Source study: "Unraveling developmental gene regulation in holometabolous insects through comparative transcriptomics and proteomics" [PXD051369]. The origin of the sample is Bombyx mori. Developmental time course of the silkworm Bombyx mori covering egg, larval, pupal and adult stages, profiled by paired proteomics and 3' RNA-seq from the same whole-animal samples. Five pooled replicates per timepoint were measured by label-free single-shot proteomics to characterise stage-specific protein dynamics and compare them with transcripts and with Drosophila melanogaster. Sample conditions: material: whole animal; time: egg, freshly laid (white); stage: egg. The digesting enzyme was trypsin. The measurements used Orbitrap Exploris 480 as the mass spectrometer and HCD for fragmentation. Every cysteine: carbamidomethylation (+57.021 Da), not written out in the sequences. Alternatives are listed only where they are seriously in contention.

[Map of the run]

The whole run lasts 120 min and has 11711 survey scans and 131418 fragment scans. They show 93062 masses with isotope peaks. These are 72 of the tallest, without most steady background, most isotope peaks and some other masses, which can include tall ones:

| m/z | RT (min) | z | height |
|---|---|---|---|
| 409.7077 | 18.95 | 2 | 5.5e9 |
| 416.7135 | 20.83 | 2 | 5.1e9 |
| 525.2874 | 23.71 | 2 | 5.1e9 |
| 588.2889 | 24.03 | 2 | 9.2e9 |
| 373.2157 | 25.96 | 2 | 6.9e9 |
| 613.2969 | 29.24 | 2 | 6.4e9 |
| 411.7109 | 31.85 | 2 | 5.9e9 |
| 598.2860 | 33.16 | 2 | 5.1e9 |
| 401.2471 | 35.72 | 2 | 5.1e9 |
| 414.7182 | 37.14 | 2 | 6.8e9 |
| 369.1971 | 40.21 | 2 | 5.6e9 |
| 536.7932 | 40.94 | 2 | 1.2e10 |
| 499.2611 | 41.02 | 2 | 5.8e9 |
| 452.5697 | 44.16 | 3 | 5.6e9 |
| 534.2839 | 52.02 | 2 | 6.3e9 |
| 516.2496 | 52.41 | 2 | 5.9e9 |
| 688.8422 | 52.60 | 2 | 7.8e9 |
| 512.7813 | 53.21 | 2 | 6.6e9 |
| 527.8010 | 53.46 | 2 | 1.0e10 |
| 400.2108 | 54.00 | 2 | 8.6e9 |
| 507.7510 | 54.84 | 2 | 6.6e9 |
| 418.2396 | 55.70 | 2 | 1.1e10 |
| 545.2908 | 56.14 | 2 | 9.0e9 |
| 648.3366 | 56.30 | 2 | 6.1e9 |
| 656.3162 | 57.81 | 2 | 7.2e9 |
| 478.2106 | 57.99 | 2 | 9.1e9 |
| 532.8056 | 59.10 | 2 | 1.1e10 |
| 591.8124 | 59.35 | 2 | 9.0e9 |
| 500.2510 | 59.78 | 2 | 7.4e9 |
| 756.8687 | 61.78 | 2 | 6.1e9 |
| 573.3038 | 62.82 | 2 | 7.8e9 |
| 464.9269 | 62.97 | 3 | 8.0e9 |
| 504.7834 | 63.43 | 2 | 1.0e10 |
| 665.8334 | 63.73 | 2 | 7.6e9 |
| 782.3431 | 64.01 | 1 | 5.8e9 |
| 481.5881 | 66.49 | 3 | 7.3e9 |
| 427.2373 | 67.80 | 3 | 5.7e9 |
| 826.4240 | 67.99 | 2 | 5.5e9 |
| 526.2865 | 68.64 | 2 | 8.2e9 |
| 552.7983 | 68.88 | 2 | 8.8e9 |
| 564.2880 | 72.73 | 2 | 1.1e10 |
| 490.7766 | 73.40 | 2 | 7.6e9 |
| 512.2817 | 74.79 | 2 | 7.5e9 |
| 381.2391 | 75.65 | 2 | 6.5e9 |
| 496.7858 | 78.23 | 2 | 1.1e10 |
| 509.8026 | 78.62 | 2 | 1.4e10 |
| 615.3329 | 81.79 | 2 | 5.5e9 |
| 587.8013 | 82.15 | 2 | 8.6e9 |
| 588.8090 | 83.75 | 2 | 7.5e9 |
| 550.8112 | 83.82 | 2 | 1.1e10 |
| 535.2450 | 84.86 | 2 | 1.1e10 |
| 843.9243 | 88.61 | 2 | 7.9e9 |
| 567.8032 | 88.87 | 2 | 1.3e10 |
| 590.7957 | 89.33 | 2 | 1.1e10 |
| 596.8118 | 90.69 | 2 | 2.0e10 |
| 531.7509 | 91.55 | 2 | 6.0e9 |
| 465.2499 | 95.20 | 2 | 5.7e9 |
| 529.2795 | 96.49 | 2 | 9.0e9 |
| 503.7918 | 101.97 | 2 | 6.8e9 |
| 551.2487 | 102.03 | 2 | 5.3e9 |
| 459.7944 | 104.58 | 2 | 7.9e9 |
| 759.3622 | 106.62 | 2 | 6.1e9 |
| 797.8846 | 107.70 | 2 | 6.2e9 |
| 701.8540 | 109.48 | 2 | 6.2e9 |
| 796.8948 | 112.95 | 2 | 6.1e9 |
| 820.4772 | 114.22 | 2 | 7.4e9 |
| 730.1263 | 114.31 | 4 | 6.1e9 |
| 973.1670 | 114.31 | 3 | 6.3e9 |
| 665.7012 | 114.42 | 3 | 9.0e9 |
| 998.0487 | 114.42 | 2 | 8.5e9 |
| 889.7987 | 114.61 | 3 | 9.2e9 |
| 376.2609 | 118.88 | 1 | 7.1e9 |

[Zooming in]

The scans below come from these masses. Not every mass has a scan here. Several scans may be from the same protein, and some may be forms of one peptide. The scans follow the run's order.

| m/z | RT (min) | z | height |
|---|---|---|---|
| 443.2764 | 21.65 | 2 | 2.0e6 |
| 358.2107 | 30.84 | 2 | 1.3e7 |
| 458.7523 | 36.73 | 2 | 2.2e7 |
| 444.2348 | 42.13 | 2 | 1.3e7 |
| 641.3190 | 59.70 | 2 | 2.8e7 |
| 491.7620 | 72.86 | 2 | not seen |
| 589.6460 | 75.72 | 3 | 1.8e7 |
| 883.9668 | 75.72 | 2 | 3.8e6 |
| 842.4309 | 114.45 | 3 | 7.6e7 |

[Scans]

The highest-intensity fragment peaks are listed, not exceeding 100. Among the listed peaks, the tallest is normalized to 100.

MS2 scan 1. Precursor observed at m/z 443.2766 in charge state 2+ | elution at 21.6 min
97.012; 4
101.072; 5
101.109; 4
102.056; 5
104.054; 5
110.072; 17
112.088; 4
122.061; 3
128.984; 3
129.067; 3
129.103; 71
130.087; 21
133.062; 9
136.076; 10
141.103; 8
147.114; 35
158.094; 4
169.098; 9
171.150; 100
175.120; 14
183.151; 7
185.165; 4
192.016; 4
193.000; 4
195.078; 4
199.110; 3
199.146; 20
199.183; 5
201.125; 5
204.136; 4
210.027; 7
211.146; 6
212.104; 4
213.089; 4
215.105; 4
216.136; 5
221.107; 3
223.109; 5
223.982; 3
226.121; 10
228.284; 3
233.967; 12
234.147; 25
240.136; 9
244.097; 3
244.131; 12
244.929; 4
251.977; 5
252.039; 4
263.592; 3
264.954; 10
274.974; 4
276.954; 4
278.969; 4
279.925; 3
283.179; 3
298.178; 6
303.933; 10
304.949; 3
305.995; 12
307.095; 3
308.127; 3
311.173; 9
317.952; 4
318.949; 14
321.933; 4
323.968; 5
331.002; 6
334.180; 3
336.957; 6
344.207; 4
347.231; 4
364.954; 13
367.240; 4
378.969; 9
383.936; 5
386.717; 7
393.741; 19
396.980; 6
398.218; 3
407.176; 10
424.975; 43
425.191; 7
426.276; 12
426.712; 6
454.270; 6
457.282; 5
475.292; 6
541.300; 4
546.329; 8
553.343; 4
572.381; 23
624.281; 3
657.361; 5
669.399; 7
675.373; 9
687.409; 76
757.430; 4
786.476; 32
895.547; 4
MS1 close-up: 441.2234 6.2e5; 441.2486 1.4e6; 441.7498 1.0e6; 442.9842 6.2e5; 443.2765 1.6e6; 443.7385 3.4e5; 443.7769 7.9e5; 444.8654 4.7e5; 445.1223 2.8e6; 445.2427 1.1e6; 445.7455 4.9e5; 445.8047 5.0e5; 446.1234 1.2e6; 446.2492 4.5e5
Matched peaks: y1 +K (147.114); y2 +S (234.147); y3 +I (347.231); y5 +KP (572.381); y6 +D (687.409); y6²⁺ (344.207); y7 +V (786.476); y7²⁺ (393.741); b2 +VV (199.146); y1-H2O (129.103); y1-NH3 (130.087); y2-H2O (216.136); y4-H2O (426.276); y6-H2O (669.399); a2 (171.150); PIS internal (298.178); DKPI internal (454.270); imm. K (101.109)
Interpretation: VVDKPISK
Chance of being right: 85%
Source protein: Core Histone H2A/H2B/H3 domain-containing protein (A0A8R2DKR5)

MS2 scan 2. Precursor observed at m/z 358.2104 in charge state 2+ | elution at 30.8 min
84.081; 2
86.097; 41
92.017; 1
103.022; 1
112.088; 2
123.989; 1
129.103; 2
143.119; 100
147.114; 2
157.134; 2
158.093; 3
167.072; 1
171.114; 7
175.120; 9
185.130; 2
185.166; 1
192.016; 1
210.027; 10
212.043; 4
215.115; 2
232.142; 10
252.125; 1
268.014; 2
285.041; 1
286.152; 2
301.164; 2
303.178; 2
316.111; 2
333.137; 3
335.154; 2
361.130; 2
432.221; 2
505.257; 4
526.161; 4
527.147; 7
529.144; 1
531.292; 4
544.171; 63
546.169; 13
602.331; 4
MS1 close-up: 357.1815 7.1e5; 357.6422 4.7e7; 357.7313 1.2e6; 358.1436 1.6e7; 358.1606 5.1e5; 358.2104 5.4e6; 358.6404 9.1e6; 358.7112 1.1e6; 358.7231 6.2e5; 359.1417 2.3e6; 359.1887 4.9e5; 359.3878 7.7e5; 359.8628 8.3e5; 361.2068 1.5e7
Matched peaks: y1 +R (175.120); y2 +G (232.142); y3 +A (303.178); y4 +E (432.221); y5 +V (531.292); y6 +A (602.331); b2 +IA (185.130); y1-NH3 (158.093); y2-NH3 (215.115); y3-NH3 (286.152); a2 (157.134); imm. L/I (86.097); imm. R-NH3 (112.088)
Interpretation: IAVEAGR
Chance of being right: 95%
Source protein: Core Histone H2A/H2B/H3 domain-containing protein (A0A8R2DKR5)

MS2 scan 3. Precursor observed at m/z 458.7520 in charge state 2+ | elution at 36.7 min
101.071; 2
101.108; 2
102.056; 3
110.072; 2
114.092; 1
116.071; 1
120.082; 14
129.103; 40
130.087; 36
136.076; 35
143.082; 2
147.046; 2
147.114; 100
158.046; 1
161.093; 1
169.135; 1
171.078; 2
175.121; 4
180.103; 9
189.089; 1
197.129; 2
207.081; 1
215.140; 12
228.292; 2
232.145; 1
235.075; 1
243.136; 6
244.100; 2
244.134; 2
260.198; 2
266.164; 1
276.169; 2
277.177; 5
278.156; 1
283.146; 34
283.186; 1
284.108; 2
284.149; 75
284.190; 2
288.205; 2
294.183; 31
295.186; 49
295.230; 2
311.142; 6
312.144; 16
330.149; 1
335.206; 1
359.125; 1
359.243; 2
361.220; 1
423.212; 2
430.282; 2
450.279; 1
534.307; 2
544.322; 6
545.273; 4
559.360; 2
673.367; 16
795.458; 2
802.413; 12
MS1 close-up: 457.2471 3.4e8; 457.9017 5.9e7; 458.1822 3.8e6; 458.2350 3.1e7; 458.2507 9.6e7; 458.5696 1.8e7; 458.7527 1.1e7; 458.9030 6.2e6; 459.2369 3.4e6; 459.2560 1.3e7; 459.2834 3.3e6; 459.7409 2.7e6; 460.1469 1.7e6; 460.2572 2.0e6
Matched peaks: y1 +R (175.121); y2 +L (288.205); y3 +A (359.243); y4 +A (430.282); y5 +N (544.322); y6 +E (673.367); y7 +E (802.413); b2 +IE (243.136); a2 (215.140); imm. E (102.056)
Interpretation: IEENAALR with an M+1 precursor
Chance of being right: 90%
Source protein: Serine/threonine-protein phosphatase (cna, Q95P82)

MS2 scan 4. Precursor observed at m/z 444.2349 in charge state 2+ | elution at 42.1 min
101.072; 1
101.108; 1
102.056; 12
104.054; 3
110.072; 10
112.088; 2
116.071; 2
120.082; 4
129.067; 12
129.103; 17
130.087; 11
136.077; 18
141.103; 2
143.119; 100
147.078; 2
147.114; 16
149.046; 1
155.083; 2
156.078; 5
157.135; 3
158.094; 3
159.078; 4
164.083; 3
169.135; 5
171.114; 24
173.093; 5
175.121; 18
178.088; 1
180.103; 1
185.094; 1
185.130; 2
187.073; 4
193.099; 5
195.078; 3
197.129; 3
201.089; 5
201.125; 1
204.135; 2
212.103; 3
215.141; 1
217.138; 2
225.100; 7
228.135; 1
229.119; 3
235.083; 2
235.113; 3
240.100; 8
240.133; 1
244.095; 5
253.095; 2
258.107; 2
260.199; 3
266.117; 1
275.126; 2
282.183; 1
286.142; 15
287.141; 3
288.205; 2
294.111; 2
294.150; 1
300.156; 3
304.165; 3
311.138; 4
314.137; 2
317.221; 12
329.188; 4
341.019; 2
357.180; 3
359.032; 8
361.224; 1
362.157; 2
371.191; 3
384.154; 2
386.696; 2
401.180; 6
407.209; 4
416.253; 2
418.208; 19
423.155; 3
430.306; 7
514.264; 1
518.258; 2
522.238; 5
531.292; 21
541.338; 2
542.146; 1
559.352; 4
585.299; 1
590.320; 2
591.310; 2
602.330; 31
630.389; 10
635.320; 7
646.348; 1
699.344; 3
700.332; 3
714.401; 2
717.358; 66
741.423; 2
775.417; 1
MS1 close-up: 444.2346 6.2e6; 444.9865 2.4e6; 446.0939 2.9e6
Matched peaks: y1 +R (175.121); y2 +E (304.165); y3 +N (418.208); y4 +I (531.292); y5 +A (602.330); y6 +D (717.358); b2 +GL (171.114); b3 +D (286.142); b4 +A (357.180); y1-NH3 (158.094); y2-NH3 (287.141); y3-NH3 (401.180); y4-NH3 (514.264); y5-NH3 (585.299); y6-H2O (699.344); y6-NH3 (700.332); y7-NH3²⁺ (407.209); a2 (143.119); AI-CO internal (157.135); DA-CO internal (159.078); AI internal (185.130); DA internal (187.073); LD-CO internal (201.125); IN internal (228.135); LD internal (229.119); NE internal (244.095); LDA internal (300.156); imm. E (102.056); imm. R-NH3 (112.088)
Interpretation: GLDAINER
Chance of being right: 99%
Source protein: Serine/threonine-protein phosphatase (cna, Q95P82)

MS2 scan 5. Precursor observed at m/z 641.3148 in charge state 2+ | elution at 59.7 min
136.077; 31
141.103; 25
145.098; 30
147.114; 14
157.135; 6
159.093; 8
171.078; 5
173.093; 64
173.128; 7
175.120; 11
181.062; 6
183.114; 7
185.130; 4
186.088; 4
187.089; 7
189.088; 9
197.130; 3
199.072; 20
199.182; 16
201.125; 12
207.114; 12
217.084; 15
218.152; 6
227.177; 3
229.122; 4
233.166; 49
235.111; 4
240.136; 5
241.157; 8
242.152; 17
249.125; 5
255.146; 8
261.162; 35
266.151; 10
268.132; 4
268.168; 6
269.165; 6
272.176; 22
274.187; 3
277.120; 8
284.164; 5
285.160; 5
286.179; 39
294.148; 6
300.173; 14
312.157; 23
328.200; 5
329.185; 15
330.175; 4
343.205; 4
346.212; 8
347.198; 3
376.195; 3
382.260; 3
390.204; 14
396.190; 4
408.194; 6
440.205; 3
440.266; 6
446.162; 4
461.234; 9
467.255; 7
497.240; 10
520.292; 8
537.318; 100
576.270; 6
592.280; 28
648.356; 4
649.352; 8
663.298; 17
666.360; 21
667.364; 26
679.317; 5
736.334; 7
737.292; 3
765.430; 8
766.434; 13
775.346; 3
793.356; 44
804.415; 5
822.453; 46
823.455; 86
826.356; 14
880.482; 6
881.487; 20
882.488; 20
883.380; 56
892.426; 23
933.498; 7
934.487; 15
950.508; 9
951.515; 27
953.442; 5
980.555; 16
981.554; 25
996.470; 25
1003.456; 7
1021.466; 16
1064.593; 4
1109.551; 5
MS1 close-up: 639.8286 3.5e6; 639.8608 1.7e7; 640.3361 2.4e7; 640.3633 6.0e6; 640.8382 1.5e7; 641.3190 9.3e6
Matched peaks: y1 +K (147.114); y3 +CT (408.194); y5 +PS (592.280); y6 +S (679.317); y7 +G (736.334); y8 +G (793.356); y9 +V (892.426); y10 +E (1021.466); b2 +LF (261.162); b3 +E (390.204); y8-H2O (775.346); y10-H2O (1003.456); a2 (233.166)
Interpretation: LFEVGGSPSCTK
Chance of being right: 99%
Source protein: Serine/threonine-protein phosphatase (cna, Q95P82)
Another precursor seems to contribute: TALLGYSDDQAK, 2+, precursor 641.32. Ions: b2 (173.093); y2 (218.152); b3 (286.179); y3 (346.212); y5 (576.270); y6 (663.298); y8 (883.380); y9 (996.470); y10 (1109.551)

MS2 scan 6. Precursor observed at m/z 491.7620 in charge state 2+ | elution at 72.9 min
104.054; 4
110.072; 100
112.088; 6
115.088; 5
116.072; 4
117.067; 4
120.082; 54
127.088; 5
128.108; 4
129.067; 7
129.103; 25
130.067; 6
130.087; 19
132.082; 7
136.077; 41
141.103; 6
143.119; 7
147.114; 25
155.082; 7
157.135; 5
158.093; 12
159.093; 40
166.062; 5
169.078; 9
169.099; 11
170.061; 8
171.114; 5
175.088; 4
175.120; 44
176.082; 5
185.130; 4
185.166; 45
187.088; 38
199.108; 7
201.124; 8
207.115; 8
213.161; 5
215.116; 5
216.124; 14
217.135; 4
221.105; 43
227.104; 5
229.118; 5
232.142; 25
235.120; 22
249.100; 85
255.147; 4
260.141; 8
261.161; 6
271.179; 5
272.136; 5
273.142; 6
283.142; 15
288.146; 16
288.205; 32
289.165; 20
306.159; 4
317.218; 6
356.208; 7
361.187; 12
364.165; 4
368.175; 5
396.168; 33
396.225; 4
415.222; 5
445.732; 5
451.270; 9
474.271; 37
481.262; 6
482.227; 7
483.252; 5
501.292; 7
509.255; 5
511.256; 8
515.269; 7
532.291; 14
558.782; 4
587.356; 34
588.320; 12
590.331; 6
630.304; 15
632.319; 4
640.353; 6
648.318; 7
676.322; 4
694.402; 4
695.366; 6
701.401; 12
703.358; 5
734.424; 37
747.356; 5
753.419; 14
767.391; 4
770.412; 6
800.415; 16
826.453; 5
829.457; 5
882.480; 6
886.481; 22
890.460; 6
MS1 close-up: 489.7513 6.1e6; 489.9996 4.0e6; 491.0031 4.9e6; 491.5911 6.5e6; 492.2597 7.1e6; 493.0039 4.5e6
Matched peaks: y1 +R (175.120); y2 +G (232.142); y3 +E (361.187); y4 +L (474.271); y5 +I (587.356); y6 +F (734.424); b2 +(-17.03)-QH (249.100); b3 +F (396.168); b4 +I (509.255); y1-NH3 (158.093); y2-NH3 (215.116); a2 (221.105); a3 (368.175); a4 (481.262); precursor-NH3²⁺ (483.252); imm. H (110.072); imm. R-NH3 (112.088); imm. F (120.082)
Interpretation: (-17.03)-QHFILEGR
Chance of being right: 99%
Source protein: Serine/threonine-protein phosphatase (cna, Q95P82)

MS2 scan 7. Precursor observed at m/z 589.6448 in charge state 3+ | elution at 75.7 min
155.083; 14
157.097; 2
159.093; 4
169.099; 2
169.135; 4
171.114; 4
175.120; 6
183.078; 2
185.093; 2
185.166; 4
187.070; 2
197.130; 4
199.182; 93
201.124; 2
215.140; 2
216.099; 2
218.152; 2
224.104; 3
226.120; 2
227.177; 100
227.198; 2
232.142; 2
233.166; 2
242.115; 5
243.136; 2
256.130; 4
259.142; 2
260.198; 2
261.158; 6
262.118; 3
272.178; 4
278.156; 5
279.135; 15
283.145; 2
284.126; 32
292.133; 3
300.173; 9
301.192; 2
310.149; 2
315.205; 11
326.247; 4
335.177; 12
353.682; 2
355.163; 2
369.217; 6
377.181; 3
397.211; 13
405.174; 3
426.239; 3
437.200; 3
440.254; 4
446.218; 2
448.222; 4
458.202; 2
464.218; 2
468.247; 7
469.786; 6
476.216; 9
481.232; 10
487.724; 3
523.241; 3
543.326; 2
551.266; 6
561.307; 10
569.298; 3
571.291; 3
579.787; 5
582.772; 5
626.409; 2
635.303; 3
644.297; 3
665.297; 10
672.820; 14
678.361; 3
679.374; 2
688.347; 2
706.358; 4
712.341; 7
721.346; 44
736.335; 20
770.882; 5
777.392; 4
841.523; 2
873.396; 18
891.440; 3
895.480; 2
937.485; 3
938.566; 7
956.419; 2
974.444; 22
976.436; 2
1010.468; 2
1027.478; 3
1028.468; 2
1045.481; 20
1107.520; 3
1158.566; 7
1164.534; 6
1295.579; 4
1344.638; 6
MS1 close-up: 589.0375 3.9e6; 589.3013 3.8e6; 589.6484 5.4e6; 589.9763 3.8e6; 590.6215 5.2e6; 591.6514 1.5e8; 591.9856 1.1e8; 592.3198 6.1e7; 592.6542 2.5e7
Matched peaks: y2 +MK (278.156); y3 +G (335.177); y4 +E (464.218); y6 +NS (665.297); y7 +A (736.335); y8 +H (873.396); y8²⁺ (437.200); y9 +T (974.444); y9²⁺ (487.724); y10 +A (1045.481); y10²⁺ (523.241); y11 +L (1158.566); y11²⁺ (579.787); y13 +GE (1344.638); y13²⁺ (672.820); y14²⁺ +P (721.346); y14³⁺ (481.232); y15²⁺ +V (770.882); b2 +LL (227.177); b3 +V (326.247); y4-NH3²⁺ (224.104); y10-H2O (1027.478); y12-H2O²⁺ (635.303); y14-H2O²⁺ (712.341); a2 (199.182); PG internal (155.083); VP-CO internal (169.135); VP internal (197.130); EL-CO internal (215.140); EL internal (243.136); PGE internal (284.126); PGEL internal (397.211); PGELA internal (468.247); PGELAT internal (569.298)
Interpretation: LLVPGELATHANSEGMK
Chance of being right: 99%
Source protein: Core Histone H2A/H2B/H3 domain-containing protein (A0A8R2DKR5)

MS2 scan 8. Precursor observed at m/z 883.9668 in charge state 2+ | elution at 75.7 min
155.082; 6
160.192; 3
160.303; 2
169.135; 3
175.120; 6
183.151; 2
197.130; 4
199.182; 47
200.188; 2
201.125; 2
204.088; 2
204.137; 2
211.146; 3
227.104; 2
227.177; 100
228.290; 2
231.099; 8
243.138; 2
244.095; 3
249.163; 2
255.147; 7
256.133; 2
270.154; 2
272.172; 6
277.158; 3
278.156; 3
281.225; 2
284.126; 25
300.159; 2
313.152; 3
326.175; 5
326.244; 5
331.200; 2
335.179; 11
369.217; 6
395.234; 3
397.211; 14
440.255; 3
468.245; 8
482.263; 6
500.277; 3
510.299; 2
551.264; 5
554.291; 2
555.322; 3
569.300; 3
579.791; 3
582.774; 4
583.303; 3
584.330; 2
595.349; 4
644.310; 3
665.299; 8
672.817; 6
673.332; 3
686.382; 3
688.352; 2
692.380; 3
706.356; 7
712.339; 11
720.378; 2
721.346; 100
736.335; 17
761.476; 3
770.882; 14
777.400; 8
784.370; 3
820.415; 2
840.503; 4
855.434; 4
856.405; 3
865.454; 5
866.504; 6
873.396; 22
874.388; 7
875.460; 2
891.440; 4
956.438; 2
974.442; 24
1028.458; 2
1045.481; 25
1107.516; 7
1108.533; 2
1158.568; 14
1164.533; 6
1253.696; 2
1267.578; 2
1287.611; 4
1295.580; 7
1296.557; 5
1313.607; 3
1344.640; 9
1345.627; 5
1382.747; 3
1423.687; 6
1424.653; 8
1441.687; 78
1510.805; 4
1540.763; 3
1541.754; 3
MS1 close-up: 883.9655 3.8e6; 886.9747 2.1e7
Same neutral mass as scan 7, in a different charge state and at about the same time. Shared peaks include that scan's y9, y10, y11, y11²⁺, y13, y13²⁺, y14²⁺ and y15²⁺.
Matched peaks: y2 +MK (278.156); y3 +G (335.179); y6 +NSE (665.299); y7 +A (736.335); y8 +H (873.396); y9 +T (974.442); y10 +A (1045.481); y11 +L (1158.568); y11²⁺ (579.791); y12 +E (1287.611); y12²⁺ (644.310); y13 +G (1344.640); y13²⁺ (672.817); y14 +P (1441.687); y14²⁺ (721.346); y15 +V (1540.763); y15²⁺ (770.882); b2 +LL (227.177); b3 +V (326.244); y9-H2O (956.438); y10-NH3 (1028.458); y14-H2O (1423.687); y14-NH3 (1424.653); y14-H2O²⁺ (712.339); a2 (199.182); precursor-NH3²⁺ (875.460); PG internal (155.082); VP-CO internal (169.135); VP internal (197.130); EL internal (243.138); PGE internal (284.126); GEL internal (300.159); PGEL internal (397.211); PGELAT internal (569.300); a2 isotope (200.188); y15 isotope (1541.754)
Interpretation: LLVPGELATHANSEGMK
Chance of being right: 99%
Source protein: Core Histone H2A/H2B/H3 domain-containing protein (A0A8R2DKR5)

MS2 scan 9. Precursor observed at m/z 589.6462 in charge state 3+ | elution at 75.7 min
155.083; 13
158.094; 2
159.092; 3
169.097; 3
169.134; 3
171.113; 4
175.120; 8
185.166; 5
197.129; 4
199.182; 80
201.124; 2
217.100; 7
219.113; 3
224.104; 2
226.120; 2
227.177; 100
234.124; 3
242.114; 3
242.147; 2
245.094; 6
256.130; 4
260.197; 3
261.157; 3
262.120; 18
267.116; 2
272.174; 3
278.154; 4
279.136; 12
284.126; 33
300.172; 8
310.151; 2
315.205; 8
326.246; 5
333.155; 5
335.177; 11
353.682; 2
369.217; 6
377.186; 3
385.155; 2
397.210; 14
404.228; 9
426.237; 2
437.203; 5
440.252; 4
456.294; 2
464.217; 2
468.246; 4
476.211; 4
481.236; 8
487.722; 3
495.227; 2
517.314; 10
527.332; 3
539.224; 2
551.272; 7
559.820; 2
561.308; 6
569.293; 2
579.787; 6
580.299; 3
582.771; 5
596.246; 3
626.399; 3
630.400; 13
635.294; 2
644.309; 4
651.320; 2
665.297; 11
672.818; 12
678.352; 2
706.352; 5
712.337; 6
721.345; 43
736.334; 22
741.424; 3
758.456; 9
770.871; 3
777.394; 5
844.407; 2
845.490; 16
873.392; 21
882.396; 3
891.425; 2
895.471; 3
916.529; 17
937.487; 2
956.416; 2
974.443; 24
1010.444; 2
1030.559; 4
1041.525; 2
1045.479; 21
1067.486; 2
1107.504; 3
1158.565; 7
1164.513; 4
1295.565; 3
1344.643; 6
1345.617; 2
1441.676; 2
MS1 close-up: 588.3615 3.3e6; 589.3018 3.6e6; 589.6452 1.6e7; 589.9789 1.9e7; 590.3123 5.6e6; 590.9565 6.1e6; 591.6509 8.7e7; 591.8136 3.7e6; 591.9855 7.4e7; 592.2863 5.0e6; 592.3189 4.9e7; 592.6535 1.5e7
Same neutral mass as scan 8, in a different charge state and at about the same time. The peaks in common include scan 8's y10, y11, y11²⁺, y12²⁺, y13, y13²⁺, y14 and y14²⁺.
Matched peaks: y2 +MK (278.154); y3 +G (335.177); y4 +E (464.217); y6 +NS (665.297); y6²⁺ (333.155); y7 +A (736.334); y8 +H (873.392); y8²⁺ (437.203); y9 +T (974.443); y9²⁺ (487.722); y10 +A (1045.479); y11 +L (1158.565); y11²⁺ (579.787); y12²⁺ +E (644.309); y13 +G (1344.643); y13²⁺ (672.818); y14 +P (1441.676); y14²⁺ (721.345); y14³⁺ (481.236); b2 +LL (227.177); b3 +V (326.246); y14-H2O²⁺ (712.337); a2 (199.182); PG internal (155.083); VP-CO internal (169.134); VP internal (197.129); PGE internal (284.126); ATH internal (310.151); PGEL internal (397.210); PGELA internal (468.246); PGELAT internal (569.293)
Interpretation: LLVPGELATHANSEGMK
Chance of being right: 99%
Source protein: Core Histone H2A/H2B/H3 domain-containing protein (A0A8R2DKR5)
Another precursor seems to contribute: FNASQLITQR, 2+, precursor 589.32. Ions: y1 (175.120); b2 (262.120); y3 (404.228); y4 (517.314); y5 (630.400); y6 (758.456); y7 (845.490); y8 (916.529)

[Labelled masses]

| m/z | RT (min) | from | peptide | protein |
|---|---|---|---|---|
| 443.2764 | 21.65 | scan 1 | VVDKPISK | Core Histone H2A/H2B/H3 domain-containing protein (A0A8R2DKR5) |
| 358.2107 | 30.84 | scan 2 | IAVEAGR | Core Histone H2A/H2B/H3 domain-containing protein (A0A8R2DKR5) |
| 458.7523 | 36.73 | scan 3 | IEENAALR with an M+1 precursor | cna |
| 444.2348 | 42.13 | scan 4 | GLDAINER | cna |
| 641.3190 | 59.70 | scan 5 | LFEVGGSPSCTK | cna |
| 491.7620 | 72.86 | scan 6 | (-17.03)-QHFILEGR | cna |
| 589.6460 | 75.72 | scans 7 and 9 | LLVPGELATHANSEGMK | Core Histone H2A/H2B/H3 domain-containing protein (A0A8R2DKR5) |
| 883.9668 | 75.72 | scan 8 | LLVPGELATHANSEGMK | Core Histone H2A/H2B/H3 domain-containing protein (A0A8R2DKR5) |
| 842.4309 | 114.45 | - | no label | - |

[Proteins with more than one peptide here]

- Scans 1, 2, 7, 8 and 9: 3 peptides of Core Histone H2A/H2B/H3 domain-containing protein (A0A8R2DKR5). These scans cover residues 17-24, 74-80 and 101-117 of its 136 residues.
- Scans 3, 4, 5 and 6: 4 peptides of Serine/threonine-protein phosphatase (cna, Q95P82). These scans cover residues 46-61, 99-110 and 462-469 of its 495 residues.